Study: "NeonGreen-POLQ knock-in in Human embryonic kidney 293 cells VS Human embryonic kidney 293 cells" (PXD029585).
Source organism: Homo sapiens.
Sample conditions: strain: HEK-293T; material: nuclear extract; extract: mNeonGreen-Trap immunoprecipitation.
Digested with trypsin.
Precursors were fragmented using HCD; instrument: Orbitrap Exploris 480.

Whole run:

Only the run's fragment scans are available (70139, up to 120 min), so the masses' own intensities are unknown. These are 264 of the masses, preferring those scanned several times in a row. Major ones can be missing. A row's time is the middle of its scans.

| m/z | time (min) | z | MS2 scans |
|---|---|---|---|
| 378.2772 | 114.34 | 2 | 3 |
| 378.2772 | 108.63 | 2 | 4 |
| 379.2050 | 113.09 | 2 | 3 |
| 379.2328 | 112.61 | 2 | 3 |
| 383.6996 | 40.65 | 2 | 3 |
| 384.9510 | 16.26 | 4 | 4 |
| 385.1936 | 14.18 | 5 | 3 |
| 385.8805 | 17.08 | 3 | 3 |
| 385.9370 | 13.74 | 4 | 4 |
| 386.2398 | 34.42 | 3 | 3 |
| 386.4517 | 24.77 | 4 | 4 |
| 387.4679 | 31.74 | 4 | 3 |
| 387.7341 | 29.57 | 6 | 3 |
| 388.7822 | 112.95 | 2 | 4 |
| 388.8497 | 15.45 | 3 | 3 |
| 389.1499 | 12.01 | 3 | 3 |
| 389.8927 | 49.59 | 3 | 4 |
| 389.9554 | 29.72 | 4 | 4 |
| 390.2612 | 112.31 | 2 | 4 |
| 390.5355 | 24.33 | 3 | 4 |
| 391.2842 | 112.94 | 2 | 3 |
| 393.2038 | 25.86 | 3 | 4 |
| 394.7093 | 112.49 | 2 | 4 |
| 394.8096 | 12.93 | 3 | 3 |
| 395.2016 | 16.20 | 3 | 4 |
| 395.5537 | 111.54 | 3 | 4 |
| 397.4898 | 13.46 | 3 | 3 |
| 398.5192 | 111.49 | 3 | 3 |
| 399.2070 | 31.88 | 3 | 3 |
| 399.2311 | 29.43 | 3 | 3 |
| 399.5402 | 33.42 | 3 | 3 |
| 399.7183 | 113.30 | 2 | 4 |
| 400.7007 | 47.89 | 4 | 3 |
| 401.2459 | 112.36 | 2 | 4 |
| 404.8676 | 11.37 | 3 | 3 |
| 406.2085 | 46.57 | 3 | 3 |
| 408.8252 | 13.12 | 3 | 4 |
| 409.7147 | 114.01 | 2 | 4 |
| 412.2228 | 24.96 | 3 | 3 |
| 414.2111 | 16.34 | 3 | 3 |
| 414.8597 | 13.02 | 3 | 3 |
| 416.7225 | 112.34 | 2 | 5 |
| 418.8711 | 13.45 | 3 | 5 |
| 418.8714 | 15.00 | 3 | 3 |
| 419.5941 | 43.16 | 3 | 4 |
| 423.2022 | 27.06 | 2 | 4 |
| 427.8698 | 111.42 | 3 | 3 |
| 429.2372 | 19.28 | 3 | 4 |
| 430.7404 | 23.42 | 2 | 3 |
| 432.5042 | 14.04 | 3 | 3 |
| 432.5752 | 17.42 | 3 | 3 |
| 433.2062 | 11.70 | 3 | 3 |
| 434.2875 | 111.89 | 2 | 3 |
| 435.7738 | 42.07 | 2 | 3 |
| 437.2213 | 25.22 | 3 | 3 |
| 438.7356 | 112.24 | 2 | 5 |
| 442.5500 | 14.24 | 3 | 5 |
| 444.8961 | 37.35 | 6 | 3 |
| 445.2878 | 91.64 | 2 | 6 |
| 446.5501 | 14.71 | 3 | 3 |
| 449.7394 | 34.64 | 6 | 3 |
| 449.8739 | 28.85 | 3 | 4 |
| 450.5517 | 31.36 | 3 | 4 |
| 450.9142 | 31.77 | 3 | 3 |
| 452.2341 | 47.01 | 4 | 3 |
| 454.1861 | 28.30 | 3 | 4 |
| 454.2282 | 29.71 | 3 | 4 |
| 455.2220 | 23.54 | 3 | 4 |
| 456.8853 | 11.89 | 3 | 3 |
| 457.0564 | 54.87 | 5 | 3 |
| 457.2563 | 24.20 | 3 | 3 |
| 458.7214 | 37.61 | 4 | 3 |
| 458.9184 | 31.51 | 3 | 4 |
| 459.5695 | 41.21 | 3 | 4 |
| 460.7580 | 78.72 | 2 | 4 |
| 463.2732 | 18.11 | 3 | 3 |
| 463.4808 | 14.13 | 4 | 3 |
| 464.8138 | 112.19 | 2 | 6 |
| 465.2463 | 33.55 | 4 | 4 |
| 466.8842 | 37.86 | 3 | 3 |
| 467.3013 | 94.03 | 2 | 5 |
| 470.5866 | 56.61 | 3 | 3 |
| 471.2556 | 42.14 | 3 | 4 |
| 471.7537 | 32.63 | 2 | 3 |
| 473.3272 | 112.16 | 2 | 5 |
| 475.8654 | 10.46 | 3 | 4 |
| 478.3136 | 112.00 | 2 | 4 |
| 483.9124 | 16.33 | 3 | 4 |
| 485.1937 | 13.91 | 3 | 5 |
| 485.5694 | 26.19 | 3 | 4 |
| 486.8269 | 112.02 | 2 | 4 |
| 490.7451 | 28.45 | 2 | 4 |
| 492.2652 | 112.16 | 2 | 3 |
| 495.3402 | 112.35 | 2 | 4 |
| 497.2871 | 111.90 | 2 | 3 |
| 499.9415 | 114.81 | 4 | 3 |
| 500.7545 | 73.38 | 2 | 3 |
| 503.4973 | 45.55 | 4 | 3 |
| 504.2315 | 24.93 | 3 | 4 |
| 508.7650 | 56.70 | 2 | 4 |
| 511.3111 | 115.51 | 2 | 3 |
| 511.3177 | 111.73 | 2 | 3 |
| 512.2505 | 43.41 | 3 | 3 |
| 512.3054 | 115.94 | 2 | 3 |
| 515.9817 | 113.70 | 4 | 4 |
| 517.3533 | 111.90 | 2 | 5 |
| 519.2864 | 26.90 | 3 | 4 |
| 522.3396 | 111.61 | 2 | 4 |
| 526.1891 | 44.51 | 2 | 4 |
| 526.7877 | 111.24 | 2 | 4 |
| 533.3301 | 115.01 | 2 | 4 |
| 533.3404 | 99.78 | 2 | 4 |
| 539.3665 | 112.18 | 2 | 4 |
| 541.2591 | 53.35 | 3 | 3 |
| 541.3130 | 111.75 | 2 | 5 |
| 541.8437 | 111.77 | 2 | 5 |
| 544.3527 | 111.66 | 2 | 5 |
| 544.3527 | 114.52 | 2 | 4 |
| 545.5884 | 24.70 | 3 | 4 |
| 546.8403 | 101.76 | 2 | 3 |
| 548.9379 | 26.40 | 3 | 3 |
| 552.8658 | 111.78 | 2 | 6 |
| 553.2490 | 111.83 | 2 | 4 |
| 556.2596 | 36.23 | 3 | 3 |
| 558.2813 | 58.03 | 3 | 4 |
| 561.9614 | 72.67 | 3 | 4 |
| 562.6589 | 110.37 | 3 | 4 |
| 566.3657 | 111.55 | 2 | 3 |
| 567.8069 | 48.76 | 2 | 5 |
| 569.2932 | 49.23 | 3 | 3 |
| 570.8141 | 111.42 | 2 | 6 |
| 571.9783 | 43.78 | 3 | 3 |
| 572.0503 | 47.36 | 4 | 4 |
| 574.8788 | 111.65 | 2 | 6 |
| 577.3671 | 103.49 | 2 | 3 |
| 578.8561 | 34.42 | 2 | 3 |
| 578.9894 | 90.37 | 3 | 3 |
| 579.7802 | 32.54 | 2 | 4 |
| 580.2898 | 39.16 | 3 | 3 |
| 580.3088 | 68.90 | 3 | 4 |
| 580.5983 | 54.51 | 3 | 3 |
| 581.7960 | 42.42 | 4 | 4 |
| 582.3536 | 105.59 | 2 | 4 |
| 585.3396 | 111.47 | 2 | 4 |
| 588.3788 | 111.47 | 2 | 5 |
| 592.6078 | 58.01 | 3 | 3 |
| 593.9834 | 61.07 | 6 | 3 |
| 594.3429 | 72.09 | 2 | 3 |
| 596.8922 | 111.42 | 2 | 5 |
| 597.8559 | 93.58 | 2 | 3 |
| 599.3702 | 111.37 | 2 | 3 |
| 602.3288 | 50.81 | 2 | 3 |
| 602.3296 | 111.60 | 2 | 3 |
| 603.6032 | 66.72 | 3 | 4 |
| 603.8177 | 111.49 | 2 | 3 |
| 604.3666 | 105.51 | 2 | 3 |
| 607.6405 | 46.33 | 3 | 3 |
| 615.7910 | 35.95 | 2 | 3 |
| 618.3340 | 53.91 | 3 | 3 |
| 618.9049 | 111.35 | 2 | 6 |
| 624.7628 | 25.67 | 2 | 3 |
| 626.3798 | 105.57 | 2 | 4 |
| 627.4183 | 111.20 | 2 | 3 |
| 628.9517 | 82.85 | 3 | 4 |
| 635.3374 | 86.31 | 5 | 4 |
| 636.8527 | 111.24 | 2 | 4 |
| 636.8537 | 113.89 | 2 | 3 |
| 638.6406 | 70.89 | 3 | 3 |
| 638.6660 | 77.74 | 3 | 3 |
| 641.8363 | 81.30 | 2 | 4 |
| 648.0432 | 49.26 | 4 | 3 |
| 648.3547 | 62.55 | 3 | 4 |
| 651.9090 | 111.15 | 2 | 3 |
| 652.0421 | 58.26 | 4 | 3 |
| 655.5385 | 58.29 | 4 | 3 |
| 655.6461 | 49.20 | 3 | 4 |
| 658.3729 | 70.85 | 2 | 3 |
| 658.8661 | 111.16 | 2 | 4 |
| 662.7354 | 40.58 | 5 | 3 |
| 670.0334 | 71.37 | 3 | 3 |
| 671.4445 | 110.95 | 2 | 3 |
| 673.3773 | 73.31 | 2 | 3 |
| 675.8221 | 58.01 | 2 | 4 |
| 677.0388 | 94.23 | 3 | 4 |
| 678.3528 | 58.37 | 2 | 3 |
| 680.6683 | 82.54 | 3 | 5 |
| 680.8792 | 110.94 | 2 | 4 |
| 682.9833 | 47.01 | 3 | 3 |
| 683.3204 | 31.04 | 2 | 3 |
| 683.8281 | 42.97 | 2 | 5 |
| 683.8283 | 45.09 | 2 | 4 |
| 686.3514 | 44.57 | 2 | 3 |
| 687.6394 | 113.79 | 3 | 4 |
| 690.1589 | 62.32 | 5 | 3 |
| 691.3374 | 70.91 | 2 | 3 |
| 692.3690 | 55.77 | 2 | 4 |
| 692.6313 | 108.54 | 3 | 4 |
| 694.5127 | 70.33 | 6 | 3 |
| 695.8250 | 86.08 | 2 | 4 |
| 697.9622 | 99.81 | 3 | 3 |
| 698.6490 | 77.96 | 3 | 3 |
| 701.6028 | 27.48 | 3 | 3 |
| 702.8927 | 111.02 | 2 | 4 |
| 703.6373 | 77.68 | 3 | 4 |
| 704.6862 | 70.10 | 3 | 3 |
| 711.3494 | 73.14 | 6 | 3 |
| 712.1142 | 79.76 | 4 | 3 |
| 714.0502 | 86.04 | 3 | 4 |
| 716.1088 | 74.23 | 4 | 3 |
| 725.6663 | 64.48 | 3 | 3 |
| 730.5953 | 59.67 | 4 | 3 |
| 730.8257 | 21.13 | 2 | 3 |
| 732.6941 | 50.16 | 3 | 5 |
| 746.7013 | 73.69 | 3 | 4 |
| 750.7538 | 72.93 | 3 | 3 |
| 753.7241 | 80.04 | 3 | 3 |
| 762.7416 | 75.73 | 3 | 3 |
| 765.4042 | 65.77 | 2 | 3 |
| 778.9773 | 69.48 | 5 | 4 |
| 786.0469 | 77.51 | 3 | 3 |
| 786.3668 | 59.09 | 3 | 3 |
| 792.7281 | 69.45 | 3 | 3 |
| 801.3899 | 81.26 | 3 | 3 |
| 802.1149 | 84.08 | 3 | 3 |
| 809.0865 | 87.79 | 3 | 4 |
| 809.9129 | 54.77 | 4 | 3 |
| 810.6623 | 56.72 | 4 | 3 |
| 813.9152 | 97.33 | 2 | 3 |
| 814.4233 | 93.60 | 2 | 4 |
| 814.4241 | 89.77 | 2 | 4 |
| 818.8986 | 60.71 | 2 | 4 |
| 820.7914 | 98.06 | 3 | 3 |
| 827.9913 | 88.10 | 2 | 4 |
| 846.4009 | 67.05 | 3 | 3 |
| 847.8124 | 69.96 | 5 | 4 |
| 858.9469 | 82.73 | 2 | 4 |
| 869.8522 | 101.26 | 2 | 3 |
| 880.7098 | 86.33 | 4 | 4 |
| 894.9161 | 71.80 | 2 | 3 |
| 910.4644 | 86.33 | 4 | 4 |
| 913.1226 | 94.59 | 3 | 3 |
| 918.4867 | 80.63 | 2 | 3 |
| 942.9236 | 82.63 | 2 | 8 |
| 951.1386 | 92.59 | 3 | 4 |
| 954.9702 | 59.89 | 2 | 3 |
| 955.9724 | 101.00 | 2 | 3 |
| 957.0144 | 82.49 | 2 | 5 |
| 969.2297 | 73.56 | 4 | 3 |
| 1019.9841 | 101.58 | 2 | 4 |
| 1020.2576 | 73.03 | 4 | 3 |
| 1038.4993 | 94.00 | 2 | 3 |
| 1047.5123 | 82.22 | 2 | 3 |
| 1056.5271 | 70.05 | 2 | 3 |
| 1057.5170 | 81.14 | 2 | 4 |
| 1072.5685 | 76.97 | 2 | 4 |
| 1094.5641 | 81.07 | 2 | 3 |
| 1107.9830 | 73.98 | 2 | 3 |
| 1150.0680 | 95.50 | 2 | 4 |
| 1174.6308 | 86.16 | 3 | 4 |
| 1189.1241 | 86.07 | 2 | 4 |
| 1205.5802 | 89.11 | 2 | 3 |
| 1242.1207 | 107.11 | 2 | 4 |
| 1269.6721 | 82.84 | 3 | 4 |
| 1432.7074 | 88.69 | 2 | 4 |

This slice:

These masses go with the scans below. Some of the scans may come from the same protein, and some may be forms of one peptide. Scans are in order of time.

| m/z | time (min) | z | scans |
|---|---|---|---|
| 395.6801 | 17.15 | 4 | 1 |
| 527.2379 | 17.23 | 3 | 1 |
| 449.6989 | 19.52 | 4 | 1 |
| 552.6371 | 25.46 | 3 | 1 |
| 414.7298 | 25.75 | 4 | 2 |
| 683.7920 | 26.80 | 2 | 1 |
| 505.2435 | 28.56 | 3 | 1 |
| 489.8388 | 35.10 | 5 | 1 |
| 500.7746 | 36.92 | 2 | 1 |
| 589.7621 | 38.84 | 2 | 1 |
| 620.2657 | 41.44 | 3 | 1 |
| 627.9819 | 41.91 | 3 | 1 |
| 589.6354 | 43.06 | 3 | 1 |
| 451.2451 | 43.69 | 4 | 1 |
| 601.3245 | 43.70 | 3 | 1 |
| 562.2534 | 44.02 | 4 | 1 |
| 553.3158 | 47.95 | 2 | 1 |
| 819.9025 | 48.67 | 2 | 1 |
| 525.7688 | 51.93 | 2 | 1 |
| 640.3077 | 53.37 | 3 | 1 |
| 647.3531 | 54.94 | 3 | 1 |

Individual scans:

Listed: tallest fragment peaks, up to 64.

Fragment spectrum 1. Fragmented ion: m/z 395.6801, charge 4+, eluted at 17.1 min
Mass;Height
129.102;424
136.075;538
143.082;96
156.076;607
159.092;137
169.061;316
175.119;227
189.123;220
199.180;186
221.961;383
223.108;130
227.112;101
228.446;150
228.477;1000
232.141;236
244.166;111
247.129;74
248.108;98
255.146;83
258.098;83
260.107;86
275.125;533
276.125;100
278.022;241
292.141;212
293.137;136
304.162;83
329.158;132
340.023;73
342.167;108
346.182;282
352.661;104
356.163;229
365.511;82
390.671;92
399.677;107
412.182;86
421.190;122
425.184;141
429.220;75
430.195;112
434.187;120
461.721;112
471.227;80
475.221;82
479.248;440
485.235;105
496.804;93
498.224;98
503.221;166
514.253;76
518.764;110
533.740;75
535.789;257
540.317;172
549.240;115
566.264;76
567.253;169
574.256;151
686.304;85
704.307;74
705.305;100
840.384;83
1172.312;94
Labelled peaks: {"y1": 175.119, "y2": 232.141, "y3": 346.182, "b5": 503.221, "b6": 574.256, "b7²⁺": 356.163, "b8²⁺": 399.677, "b11³⁺": 412.182, "y3-NH3": 329.158, "b8-H2O²⁺": 390.671, "b9-H2O²⁺": 434.187, "imm. Y": 136.075, "imm. W": 159.092}
Rank 1: GRSSDAHSSWYNGR, very strong

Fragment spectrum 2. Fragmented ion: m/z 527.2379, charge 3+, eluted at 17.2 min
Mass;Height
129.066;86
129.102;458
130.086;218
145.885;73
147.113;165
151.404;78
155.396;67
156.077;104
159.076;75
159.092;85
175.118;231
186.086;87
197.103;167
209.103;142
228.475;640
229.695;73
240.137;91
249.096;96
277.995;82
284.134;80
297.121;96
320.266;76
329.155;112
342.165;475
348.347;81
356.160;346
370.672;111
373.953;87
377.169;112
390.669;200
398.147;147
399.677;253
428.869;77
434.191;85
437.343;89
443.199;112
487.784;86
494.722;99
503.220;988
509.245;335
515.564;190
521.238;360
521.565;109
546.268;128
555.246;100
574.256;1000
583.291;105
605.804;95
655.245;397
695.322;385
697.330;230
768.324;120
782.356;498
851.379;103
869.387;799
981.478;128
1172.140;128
Same neutral mass as scan 1, at another charge and at about the same time. Shared peaks include that scan's b5, b6, b7²⁺, b8²⁺ and y1.
Labelled peaks: {"y1": 175.118, "y4": 509.245, "y5": 695.322, "y6": 782.356, "y7": 869.387, "b5": 503.220, "b6": 574.256, "b7²⁺": 356.160, "b8²⁺": 399.677, "y3-NH3": 329.155, "y7-H2O": 851.379, "y8-H2O²⁺": 494.722, "b2-NH3": 197.103, "b3-NH3": 284.134, "b4-NH3²⁺": 186.086, "b8-H2O²⁺": 390.669, "b9-H2O²⁺": 434.191, "prec-H2O³⁺": 521.238, "prec-NH3³⁺": 521.565, "int AH": 209.103, "imm. W": 159.092}
Rank 1: GRSSDAHSSWYNGR, very strong

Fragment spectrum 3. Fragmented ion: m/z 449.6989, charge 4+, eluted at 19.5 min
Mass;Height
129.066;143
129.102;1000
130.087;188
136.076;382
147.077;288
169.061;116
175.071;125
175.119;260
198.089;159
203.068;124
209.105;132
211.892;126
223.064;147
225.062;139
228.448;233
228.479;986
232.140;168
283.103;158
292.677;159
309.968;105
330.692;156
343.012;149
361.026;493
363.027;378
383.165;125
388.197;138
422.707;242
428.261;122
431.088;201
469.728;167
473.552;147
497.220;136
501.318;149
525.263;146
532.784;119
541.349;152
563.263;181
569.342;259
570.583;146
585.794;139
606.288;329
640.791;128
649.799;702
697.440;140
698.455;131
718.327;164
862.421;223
Labelled peaks: {"y1": 175.119, "y2": 232.140, "y7²⁺": 388.197, "y8²⁺": 469.728, "y10²⁺": 606.288, "y11²⁺": 649.799, "y12²⁺": 718.327, "b2": 175.071, "y11-H2O²⁺": 640.791, "a2": 147.077, "imm. Y": 136.076}
Rank 1: SSDAHSSWYNGRSEGR, very strong

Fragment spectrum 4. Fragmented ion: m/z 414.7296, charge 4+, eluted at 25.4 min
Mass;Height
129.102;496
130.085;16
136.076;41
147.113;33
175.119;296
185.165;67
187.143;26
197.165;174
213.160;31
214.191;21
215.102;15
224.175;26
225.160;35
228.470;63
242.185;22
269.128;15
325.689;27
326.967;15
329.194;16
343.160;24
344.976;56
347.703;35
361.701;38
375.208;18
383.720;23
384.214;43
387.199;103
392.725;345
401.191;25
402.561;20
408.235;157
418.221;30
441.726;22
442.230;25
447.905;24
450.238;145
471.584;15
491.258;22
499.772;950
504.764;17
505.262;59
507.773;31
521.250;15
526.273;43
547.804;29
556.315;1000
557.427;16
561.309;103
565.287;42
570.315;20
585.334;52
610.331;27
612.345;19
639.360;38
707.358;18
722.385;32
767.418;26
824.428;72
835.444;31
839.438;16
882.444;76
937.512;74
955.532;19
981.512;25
Labelled peaks: {"y1": 147.113, "y7": 835.444, "y7²⁺": 418.221, "b5": 585.334, "b6": 722.385, "b6²⁺": 361.701, "b11³⁺": 447.905, "b12³⁺": 471.584, "y1-H2O": 129.102, "y1-NH3": 130.085, "a2": 187.143, "imm. Y": 136.076}
Rank 1: TIRVDHVSNYRAPK, strong

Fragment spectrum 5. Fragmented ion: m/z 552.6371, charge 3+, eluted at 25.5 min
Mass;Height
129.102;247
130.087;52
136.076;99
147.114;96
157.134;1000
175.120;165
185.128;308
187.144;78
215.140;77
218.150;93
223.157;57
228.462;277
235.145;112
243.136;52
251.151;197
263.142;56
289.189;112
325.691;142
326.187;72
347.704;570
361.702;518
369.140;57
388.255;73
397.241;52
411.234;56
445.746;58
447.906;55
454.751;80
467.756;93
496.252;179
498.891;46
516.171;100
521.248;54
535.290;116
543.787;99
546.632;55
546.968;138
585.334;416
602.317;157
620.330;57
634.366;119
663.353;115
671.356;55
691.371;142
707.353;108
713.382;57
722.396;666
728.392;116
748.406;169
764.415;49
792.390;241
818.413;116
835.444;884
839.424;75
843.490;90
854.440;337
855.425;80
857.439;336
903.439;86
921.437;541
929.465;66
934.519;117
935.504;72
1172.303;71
The same neutral mass as scan 4, at another charge and at about the same time. Shared peaks include scan 4's b5, b6, b6²⁺, y1 and y7.
Labelled peaks: {"y1": 147.114, "y5": 634.366, "y6": 748.406, "y7": 835.444, "y8": 934.519, "y8²⁺": 467.756, "b2": 215.140, "b5": 585.334, "b6": 722.396, "b6²⁺": 361.702, "b7²⁺": 411.234, "b8²⁺": 454.751, "b11²⁺": 671.356, "y1-H2O": 129.102, "y1-NH3": 130.087, "y7-NH3": 818.413, "b8-H2O²⁺": 445.746, "a2": 187.144, "prec-H2O³⁺": 546.632, "prec-NH3³⁺": 546.968, "int SNYR": 521.248, "imm. Y": 136.076}
Rank 1: TIRVDHVSNYRAPK, very strong
Likely also present: AIEEQM[Oxidation]VAAK, charge 2, m/z 553.28; its peaks: b2 185.128, y2 218.150, y3 289.189, y4 388.255, y5 535.290, y6 663.353, y7 792.390, y8 921.437

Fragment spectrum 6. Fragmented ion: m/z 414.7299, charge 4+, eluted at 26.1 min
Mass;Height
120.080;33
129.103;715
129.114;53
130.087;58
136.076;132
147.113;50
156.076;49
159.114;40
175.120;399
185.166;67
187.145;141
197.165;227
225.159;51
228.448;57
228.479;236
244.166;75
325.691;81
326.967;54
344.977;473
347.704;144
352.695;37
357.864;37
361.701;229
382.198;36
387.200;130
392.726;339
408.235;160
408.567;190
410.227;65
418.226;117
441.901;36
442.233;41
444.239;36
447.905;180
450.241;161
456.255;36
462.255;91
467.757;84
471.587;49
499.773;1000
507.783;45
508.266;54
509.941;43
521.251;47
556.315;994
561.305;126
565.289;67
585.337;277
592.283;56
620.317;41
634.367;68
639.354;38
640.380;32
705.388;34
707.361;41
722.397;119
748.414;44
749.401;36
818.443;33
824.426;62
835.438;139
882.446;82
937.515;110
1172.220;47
The same neutral mass as scan 5, in a different charge state. The peaks in common include scan 5's b5, b6, b6²⁺, y1, y5, y6, y7 and y8²⁺.
Labelled peaks: {"y1": 147.113, "y2": 244.166, "y5": 634.367, "y6": 748.414, "y7": 835.438, "y7²⁺": 418.226, "y8²⁺": 467.757, "y9³⁺": 357.864, "b5": 585.337, "b6": 722.397, "b6²⁺": 361.701, "b11³⁺": 447.905, "b12³⁺": 471.587, "y1-H2O": 129.103, "y1-NH3": 130.087, "b6-H2O²⁺": 352.695, "a2": 187.145, "prec-H2O⁴⁺": 410.227, "int RVDH": 508.266, "int SNYR": 521.251, "imm. R": 129.114, "imm. Y": 136.076}
Rank 1: TIRVDHVSNYRAPK, very strong

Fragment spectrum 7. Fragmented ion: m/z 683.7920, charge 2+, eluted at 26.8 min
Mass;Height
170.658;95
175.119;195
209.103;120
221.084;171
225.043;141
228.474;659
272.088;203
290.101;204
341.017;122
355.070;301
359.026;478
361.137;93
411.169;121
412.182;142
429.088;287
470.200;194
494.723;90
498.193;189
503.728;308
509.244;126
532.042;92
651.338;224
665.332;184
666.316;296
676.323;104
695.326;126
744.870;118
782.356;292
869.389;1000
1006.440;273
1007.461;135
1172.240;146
Against scan 1, this peptide measures about 213.12 Da lighter. Recurring here: scan 1's y1. Moved by the same mass: scan 1's b5 to 290.101 (b3 here), b6 to 361.137 (b4 here).
Labelled peaks: {"y1": 175.119, "y4": 509.244, "y5": 695.326, "y6": 782.356, "y7": 869.389, "y8": 1006.440, "y8²⁺": 503.728, "b3": 290.101, "b4": 361.137, "b5": 498.193, "y8-H2O²⁺": 494.723, "b3-H2O": 272.088, "a5": 470.200, "int AH": 209.103}
Rank 1: SSDAHSSWYNGR, very strong

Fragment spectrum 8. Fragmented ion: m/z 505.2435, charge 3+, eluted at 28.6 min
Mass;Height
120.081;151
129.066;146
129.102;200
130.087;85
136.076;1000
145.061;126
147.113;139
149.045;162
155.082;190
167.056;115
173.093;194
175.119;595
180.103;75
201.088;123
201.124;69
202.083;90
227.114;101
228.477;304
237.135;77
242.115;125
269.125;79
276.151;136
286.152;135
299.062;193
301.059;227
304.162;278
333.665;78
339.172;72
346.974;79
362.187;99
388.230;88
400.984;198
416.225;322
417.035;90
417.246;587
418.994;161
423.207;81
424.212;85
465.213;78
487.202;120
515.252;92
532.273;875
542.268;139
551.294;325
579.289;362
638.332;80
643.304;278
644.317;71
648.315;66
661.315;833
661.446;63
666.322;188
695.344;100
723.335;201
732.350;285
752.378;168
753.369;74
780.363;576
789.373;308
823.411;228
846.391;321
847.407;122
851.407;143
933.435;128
Labelled peaks: {"y1": 175.119, "y2": 304.162, "y3": 417.246, "y4": 532.273, "y5": 661.315, "y6": 732.350, "y7": 789.373, "y8": 846.391, "y9": 933.435, "b4": 416.225, "b5": 579.289, "b6": 666.322, "b6²⁺": 333.665, "b8": 780.363, "b9": 851.407, "y2-H2O": 286.152, "y4-NH3": 515.252, "y5-H2O": 643.304, "b2-NH3": 227.114, "b6-H2O": 648.315, "a4": 388.230, "a5": 551.294, "a9": 823.411, "int GA": 129.066, "int SG": 145.061, "int TA-H2O": 155.082, "int TA": 173.093, "int AE": 201.088, "int SGG": 202.083, "int EDLE": 487.202, "imm. Y": 136.076}
Rank 1: SRTAYSGGAEDLER isolated at M+2, very strong

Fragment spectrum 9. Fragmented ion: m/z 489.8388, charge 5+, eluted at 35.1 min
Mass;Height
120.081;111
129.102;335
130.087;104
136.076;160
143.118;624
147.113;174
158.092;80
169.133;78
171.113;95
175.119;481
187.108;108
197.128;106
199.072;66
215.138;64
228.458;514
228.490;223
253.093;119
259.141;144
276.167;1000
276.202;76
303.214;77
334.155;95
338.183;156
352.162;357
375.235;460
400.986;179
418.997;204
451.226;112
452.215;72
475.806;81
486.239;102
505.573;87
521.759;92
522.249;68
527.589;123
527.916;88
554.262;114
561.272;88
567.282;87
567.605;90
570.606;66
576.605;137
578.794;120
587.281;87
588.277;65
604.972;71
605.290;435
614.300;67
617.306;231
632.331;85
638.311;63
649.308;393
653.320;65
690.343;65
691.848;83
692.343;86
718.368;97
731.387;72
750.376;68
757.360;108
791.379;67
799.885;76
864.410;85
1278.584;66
Labelled peaks: {"y1": 175.119, "y2": 276.167, "y3": 375.235, "y5": 605.290, "y6": 718.368, "b3": 352.162, "b4": 451.226, "b8²⁺": 486.239, "b9²⁺": 521.759, "b12²⁺": 691.848, "b14²⁺": 799.885, "b15²⁺": 864.410, "b15³⁺": 576.605, "b16³⁺": 614.300, "y1-NH3": 158.092, "y2-NH3": 259.141, "y5-H2O": 587.281, "b3-H2O": 334.155, "b10-H2O²⁺": 561.272, "b14-NH3²⁺": 791.379, "a2": 187.108, "int DH": 253.093, "imm. Y": 136.076, "b12²⁺+i": 692.343}
Rank 1: VDHVSNYRAPKDSEEIDDVTR, very strong

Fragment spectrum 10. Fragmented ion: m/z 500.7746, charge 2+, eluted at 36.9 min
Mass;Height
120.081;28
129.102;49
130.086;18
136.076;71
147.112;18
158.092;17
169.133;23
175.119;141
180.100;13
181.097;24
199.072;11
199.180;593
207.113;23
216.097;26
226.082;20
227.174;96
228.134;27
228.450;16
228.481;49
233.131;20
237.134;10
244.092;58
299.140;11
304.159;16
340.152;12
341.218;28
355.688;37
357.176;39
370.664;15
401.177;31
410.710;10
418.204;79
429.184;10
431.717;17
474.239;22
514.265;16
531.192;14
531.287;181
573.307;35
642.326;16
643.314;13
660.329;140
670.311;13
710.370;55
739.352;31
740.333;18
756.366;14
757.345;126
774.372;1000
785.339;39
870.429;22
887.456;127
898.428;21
Labelled peaks: {"y1": 175.119, "y2": 304.159, "y3": 418.204, "y4": 531.287, "y5": 660.329, "y6": 774.372, "y7": 887.456, "b2": 227.174, "b3": 341.218, "y1-NH3": 158.092, "y3-NH3": 401.177, "y4-NH3": 514.265, "y6-H2O": 756.366, "y6-NH3": 757.345, "y7-NH3": 870.429, "a2": 199.180, "int NE-CO": 216.097, "int NE-H2O": 226.082, "int IN": 228.134, "int NE": 244.092, "int INE": 357.176}
Rank 1: LINELNER, very strong

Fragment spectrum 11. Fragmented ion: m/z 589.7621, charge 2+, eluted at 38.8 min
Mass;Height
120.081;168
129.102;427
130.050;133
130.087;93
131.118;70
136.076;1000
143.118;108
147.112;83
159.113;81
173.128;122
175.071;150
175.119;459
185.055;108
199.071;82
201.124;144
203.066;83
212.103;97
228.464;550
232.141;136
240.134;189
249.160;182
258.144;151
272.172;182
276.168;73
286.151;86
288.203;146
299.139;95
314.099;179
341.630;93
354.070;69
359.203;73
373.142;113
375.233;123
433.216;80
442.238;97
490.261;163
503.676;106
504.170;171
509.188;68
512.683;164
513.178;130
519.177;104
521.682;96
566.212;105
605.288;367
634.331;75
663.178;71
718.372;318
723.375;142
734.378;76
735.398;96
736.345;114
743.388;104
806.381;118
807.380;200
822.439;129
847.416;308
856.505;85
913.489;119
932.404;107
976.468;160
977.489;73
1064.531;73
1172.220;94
Relative to scan 9, the neutral mass is about 1266.65 Da lighter. Recurring here: scan 9's y1, y2, y3, y5 and y6.
Labelled peaks: {"y1": 175.119, "y2": 276.168, "y3": 375.233, "y4": 490.261, "y5": 605.288, "y6": 718.372, "y7": 847.416, "b2": 203.066, "b2-H2O": 185.055, "b3-H2O": 314.099, "a2": 175.071}
Rank 1: DSEEIDDVTR, very strong

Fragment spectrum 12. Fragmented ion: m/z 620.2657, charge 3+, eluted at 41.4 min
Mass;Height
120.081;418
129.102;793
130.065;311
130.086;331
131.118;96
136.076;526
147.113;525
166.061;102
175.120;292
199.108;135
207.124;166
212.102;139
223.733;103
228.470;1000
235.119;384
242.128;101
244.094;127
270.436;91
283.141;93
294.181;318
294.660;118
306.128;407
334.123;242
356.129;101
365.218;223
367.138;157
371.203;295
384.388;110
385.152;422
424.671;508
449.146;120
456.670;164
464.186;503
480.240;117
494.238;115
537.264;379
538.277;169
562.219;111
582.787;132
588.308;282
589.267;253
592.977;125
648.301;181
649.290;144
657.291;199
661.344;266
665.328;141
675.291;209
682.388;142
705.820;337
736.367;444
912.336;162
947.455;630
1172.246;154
Labelled peaks: {"y1": 147.113, "y2": 294.181, "y3": 365.218, "y4": 480.240, "y5": 537.264, "y6": 665.328, "y7": 736.367, "y9": 947.455, "y12²⁺": 657.291, "y13²⁺": 705.820, "b2": 334.123, "b3": 449.146, "b7": 912.336, "b7²⁺": 456.670, "b9²⁺": 562.219, "y1-H2O": 129.102, "y1-NH3": 130.086, "y6-NH3": 648.301, "b3-CH4SO": 385.152, "a2": 306.128, "int GDA": 244.094, "int PNA": 283.141, "int HND": 367.138, "int DPHN": 464.186, "imm. F": 120.081}
Rank 1: M[Oxidation]WDPHNDPNAQGDAFK, very strong

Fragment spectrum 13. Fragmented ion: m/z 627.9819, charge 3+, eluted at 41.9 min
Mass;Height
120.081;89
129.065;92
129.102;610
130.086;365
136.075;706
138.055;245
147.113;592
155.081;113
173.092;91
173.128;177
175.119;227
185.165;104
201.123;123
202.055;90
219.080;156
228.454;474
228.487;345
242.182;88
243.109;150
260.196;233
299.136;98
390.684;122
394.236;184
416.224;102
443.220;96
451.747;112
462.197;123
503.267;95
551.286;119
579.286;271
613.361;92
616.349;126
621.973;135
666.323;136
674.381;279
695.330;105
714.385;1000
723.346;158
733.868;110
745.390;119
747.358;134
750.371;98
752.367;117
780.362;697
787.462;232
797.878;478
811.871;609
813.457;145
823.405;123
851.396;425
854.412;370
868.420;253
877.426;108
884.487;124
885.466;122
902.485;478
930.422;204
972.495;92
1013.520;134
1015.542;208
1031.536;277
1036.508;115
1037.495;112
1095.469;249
Labelled peaks: {"y1": 147.113, "y2": 260.196, "y5": 674.381, "y6": 787.462, "y6²⁺": 394.236, "y7": 902.485, "y7²⁺": 451.747, "y8": 1031.536, "b4": 416.224, "b5": 579.286, "b6": 666.323, "b7": 723.346, "b8": 780.362, "b8²⁺": 390.684, "b9": 851.396, "b11": 1095.469, "b14²⁺": 747.358, "b15²⁺": 811.871, "b16²⁺": 868.420, "y1-H2O": 129.102, "y1-NH3": 130.086, "y7-H2O": 884.487, "y7-NH3": 885.466, "y8-H2O": 1013.520, "a8": 752.367, "a9": 823.405, "prec-H2O³⁺": 621.973, "int GA": 129.065, "int TA-H2O": 155.081, "int TA": 173.092, "imm. Y": 136.075}
Rank 1: SRTAYSGGAEDLERELK, very strong

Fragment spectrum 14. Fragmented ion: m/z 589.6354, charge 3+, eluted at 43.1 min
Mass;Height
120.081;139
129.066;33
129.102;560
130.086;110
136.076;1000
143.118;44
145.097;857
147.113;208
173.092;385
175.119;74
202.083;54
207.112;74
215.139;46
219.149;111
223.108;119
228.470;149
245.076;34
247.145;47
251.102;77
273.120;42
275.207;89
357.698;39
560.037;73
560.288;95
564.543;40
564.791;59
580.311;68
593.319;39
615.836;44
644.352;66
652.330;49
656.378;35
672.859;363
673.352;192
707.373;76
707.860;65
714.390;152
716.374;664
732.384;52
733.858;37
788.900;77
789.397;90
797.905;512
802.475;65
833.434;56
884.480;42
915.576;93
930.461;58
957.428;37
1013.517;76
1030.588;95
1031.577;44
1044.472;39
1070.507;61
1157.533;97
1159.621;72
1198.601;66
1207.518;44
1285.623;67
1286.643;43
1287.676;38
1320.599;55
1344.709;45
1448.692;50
Labelled peaks: {"y1": 147.113, "y2": 275.207, "y6": 802.475, "y8": 1030.588, "y9": 1159.621, "y10²⁺": 615.836, "y11": 1287.676, "y11²⁺": 644.352, "y12": 1344.709, "y12²⁺": 672.859, "y13²⁺": 716.374, "y14²⁺": 797.905, "b2": 173.092, "y1-H2O": 129.102, "y1-NH3": 130.086, "y13-H2O²⁺": 707.373, "y13-NH3²⁺": 707.860, "y14-H2O²⁺": 788.900, "y14-NH3²⁺": 789.397, "a2": 145.097, "int GA": 129.066, "int SGG": 202.083, "int YS-CO": 223.108, "int ED": 245.076, "int YS": 251.102, "int SGGA": 273.120, "imm. Y": 136.076}
Rank 1: TAYSGGAEDLERELKK, very strong

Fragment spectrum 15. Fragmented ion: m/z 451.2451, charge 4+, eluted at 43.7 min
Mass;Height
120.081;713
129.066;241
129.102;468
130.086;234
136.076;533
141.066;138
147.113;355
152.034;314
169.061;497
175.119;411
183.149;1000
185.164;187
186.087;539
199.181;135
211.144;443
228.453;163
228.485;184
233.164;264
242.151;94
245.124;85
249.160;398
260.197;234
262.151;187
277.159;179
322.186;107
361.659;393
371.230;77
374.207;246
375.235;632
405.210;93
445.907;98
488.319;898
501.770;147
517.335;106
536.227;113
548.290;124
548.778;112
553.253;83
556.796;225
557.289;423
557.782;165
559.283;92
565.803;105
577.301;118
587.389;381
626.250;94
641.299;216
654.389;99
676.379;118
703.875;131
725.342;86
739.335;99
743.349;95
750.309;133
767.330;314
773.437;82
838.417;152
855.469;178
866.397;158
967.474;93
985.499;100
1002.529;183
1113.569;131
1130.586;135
Labelled peaks: {"y1": 147.113, "y2": 260.197, "y4": 517.335, "y5": 654.389, "y7": 855.469, "y8": 1002.529, "y8²⁺": 501.770, "y9": 1130.586, "y9²⁺": 565.803, "y11²⁺": 703.875, "b2": 186.087, "b5": 559.283, "y1-H2O": 129.102, "y1-NH3": 130.086, "y3-H2O": 371.230, "y8-NH3": 985.499, "y9-NH3": 1113.569, "y9-H2O²⁺": 556.796, "y9-NH3²⁺": 557.289, "b2-NH3": 169.061, "int PIY": 374.207, "int YIQ": 405.210, "imm. F": 120.081, "imm. Y": 136.076}
Rank 1: GQPIYIQFSNHKELK, very strong

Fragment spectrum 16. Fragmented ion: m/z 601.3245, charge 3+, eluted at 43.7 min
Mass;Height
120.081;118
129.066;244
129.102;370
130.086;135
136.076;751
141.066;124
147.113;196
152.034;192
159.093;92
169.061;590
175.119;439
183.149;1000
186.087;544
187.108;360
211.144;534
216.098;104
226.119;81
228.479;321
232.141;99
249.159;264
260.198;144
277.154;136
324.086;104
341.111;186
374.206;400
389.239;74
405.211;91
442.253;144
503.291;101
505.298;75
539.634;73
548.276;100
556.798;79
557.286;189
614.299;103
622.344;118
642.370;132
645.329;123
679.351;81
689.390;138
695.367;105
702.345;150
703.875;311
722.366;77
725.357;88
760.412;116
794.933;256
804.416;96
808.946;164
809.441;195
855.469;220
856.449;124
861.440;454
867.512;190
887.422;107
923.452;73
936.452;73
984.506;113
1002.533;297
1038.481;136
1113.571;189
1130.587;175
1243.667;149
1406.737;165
The same neutral mass as scan 15, at another charge and at about the same time. Shared peaks include that scan's b2, y1, y2, y7, y8, y9 and y11²⁺.
Labelled peaks: {"y1": 147.113, "y2": 260.198, "y3": 389.239, "y7": 855.469, "y8": 1002.533, "y9": 1130.587, "y10": 1243.667, "y10²⁺": 622.344, "y11": 1406.737, "y11²⁺": 703.875, "y12²⁺": 760.412, "y13²⁺": 808.946, "y13³⁺": 539.634, "b2": 186.087, "y1-H2O": 129.102, "y1-NH3": 130.086, "y9-NH3": 1113.571, "y9-H2O²⁺": 556.798, "y9-NH3²⁺": 557.286, "y11-NH3²⁺": 695.367, "b2-NH3": 169.061, "int PIY": 374.206, "int YIQ": 405.211, "imm. F": 120.081, "imm. Y": 136.076, "y13²⁺+i": 809.441}
Rank 1: GQPIYIQFSNHKELK, very strong

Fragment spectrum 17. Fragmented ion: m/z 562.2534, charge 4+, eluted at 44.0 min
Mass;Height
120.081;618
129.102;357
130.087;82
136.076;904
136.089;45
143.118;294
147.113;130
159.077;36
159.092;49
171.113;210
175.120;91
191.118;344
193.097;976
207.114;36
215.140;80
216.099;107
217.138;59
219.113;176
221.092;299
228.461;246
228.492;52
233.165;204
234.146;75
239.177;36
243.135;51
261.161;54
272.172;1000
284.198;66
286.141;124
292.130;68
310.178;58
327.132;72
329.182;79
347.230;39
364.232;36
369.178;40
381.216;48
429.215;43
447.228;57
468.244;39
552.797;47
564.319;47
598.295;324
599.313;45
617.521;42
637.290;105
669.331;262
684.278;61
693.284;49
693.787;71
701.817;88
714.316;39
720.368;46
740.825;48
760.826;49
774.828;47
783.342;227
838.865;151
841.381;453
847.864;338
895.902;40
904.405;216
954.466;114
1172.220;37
Labelled peaks: {"y1": 147.113, "y2": 310.178, "y3": 381.216, "y4": 468.244, "y10²⁺": 637.290, "y11²⁺": 701.817, "y12²⁺": 783.342, "y13²⁺": 847.864, "y14²⁺": 904.405, "b2": 221.092, "b3": 292.130, "y1-H2O": 129.102, "y1-NH3": 130.087, "y12-NH3²⁺": 774.828, "y13-H2O²⁺": 838.865, "y14-NH3²⁺": 895.902, "a2": 193.097, "int SA": 159.077, "int AF-CO": 191.118, "int IE-CO": 215.140, "int AF": 219.113, "int FI-CO": 233.165, "int IE": 243.135, "int FI": 261.161, "imm. F": 120.081, "imm. Y": 136.076}
Rank 1: GYAFIEYEHERDMHSAYK, very strong
Likely also present: GLLGDAPNDPR, charge 2, m/z 562.79; its peaks: b2 171.113, y1 175.120, y2 272.172, b3 284.198, y5 598.295, y6 669.331, y8 841.381, y9 954.466

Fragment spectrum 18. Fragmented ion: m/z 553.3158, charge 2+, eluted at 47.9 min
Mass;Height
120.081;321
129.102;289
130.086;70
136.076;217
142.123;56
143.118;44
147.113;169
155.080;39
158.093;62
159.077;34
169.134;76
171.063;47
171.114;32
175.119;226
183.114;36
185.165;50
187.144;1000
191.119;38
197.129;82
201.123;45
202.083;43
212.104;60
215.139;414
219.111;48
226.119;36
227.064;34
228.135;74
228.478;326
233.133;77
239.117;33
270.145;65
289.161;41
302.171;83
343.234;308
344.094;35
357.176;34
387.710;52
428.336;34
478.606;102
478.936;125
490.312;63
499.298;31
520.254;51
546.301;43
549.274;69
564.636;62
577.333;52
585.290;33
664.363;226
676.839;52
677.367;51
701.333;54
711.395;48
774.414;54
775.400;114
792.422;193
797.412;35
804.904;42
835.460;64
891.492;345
Labelled peaks: {"y1": 147.113, "y3": 343.234, "y5": 577.333, "y6": 664.363, "y7": 792.422, "y8": 891.492, "b2": 215.139, "y1-H2O": 129.102, "y1-NH3": 130.086, "y7-H2O": 774.414, "y7-NH3": 775.400, "y7-H2O²⁺": 387.710, "b2-H2O": 197.129, "a2": 187.144, "int VQ": 228.135, "imm. F": 120.081}
Rank 1: TIVQSSFPVK, very strong

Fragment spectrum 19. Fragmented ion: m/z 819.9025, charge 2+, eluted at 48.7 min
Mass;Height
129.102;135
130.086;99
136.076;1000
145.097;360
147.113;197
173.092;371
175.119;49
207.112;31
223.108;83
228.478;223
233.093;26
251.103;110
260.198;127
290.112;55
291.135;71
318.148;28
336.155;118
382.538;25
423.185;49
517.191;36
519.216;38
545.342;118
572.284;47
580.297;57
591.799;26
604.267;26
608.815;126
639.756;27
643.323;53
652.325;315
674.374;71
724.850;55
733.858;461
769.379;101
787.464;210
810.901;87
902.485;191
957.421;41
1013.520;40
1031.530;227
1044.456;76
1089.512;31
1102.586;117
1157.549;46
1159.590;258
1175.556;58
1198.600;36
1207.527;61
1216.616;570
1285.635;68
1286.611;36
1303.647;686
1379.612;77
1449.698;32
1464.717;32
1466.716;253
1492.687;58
Against scan 14, the neutral mass is about 128.09 Da lighter. The peaks in common include that scan's b2 and y1. Shifted by that mass, divided by the ion's charge: that scan's y6 to 674.374 (y5 here), y8 to 902.485 (y7 here), y9 to 1031.530 (y8 here), y11 to 1159.590 (y10 here), y11²⁺ to 580.297 (y10²⁺ here).
Labelled peaks: {"y1": 147.113, "y2": 260.198, "y4": 545.342, "y5": 674.374, "y6": 787.464, "y7": 902.485, "y8": 1031.530, "y9": 1102.586, "y10": 1159.590, "y10²⁺": 580.297, "y11": 1216.616, "y11²⁺": 608.815, "y12": 1303.647, "y12²⁺": 652.325, "y13": 1466.716, "y13²⁺": 733.858, "y14²⁺": 769.379, "b2": 173.092, "b3": 336.155, "b4": 423.185, "b13": 1379.612, "b14": 1492.687, "y1-H2O": 129.102, "y1-NH3": 130.086, "y8-H2O": 1013.520, "y11-H2O": 1198.600, "y12-H2O": 1285.635, "y12-NH3": 1286.611, "y12-H2O²⁺": 643.323, "y13-NH3": 1449.698, "y13-H2O²⁺": 724.850, "b3-H2O": 318.148, "b6-H2O": 519.216, "a2": 145.097, "prec-H2O²⁺": 810.901, "int YS-CO": 223.108, "int YS-H2O": 233.093, "int YS": 251.103, "imm. Y": 136.076}
Rank 1: TAYSGGAEDLERELK, very strong

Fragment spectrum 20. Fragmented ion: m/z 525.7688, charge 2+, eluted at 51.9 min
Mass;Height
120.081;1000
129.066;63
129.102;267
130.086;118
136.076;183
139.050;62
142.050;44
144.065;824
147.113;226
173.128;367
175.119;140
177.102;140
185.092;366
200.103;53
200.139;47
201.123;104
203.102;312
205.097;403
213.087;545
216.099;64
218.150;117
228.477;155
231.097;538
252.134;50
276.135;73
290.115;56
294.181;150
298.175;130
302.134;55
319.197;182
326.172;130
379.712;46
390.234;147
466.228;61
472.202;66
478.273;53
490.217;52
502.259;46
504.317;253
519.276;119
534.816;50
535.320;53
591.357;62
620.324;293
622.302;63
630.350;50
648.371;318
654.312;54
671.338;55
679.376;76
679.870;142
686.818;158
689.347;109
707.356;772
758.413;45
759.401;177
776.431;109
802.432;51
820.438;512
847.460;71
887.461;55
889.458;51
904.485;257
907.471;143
Labelled peaks: none made
Rank 1: no confident match

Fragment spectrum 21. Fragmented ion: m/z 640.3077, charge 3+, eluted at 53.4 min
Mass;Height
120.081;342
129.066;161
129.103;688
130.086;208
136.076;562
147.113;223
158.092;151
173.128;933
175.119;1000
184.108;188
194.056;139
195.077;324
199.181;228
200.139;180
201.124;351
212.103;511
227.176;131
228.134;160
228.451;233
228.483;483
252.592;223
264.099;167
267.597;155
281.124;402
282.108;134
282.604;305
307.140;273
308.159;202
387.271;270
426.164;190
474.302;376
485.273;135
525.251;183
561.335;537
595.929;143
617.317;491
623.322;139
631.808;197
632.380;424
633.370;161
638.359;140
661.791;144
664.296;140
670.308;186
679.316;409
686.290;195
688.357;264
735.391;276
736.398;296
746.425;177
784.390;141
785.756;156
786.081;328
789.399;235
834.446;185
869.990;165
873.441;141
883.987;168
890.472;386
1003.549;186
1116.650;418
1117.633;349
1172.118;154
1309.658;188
Labelled peaks: none made
Rank 1: no peptide assigned

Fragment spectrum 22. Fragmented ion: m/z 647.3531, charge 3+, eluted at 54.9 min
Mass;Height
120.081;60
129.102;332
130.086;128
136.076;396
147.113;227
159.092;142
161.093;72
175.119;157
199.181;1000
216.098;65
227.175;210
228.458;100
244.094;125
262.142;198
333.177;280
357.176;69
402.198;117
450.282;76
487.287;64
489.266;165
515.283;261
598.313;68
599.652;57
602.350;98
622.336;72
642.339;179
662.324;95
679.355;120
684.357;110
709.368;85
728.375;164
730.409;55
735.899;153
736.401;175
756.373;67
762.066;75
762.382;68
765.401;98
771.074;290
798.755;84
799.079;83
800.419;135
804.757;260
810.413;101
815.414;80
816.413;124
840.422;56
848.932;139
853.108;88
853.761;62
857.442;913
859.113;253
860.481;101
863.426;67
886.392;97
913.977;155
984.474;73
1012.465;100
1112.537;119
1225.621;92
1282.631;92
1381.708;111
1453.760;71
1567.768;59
Labelled peaks: {"y1": 147.113, "y2": 262.142, "y3": 333.177, "y5": 489.266, "y6": 602.350, "y7": 730.409, "y11²⁺": 622.336, "y12²⁺": 679.355, "y13²⁺": 735.899, "y14²⁺": 800.419, "y15²⁺": 857.442, "y16²⁺": 913.977, "b2": 227.175, "y1-H2O": 129.102, "y1-NH3": 130.086, "y13-NH3": 1453.760, "y15-NH3²⁺": 848.932, "a2": 199.181, "int NE-CO": 216.098, "int NE": 244.094, "int INE": 357.176, "y13²⁺+i": 736.401}
Rank 1: LINELNEREVQLGVADK, very strong

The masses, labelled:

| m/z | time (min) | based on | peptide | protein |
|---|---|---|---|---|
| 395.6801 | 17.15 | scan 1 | GRSSDAHSSWYNGR | RBMX2 |
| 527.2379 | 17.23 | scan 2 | GRSSDAHSSWYNGR | RBMX2 |
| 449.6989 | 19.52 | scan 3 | SSDAHSSWYNGRSEGR | RBMX2 |
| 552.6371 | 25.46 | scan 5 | TIRVDHVSNYRAPK | RBMX2 |
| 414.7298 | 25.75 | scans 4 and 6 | TIRVDHVSNYRAPK | RBMX2 |
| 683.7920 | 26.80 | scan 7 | SSDAHSSWYNGR | RBMX2 |
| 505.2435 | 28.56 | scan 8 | SRTAYSGGAEDLER isolated at M+2 | RBMX2 |
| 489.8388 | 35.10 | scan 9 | VDHVSNYRAPKDSEEIDDVTR | RBMX2 |
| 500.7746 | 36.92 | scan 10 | LINELNER | RBMX2 |
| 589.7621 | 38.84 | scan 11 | DSEEIDDVTR | RBMX2 |
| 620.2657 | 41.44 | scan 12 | M[Oxidation]WDPHNDPNAQGDAFK | SNRNP70 |
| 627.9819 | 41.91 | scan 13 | SRTAYSGGAEDLERELK | RBMX2 |
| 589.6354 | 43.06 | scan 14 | TAYSGGAEDLERELKK | RBMX2 |
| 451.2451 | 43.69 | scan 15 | GQPIYIQFSNHKELK | PTBP1 |
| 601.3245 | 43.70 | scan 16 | GQPIYIQFSNHKELK | PTBP1 |
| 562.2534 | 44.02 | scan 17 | GYAFIEYEHERDMHSAYK | SNRNP70 |
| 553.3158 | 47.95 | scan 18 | TIVQSSFPVK | INTS8 |
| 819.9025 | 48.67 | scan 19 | TAYSGGAEDLERELK | RBMX2 |
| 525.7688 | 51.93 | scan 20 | no label | - |
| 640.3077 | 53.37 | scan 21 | no label | - |
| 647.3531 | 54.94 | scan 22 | LINELNEREVQLGVADK | RBMX2 |

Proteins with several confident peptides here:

- Scans 1, 2, 3, 4, 5, 6, 7, 8, 9, 10, 11, 13, 14, 19 and 22: 12 peptides of RNA-binding motif protein, X-linked 2 (RBMX2, Q9Y388). These scans cover residues 9-25, 106-129, 227-244 and 270-287 of its 322 residues.
- Scans 12 and 17: 2 peptides of U1 small nuclear ribonucleoprotein 70 kDa (SNRNP70, P08621). These scans cover residues 88-103 and 145-162 of its 437 residues.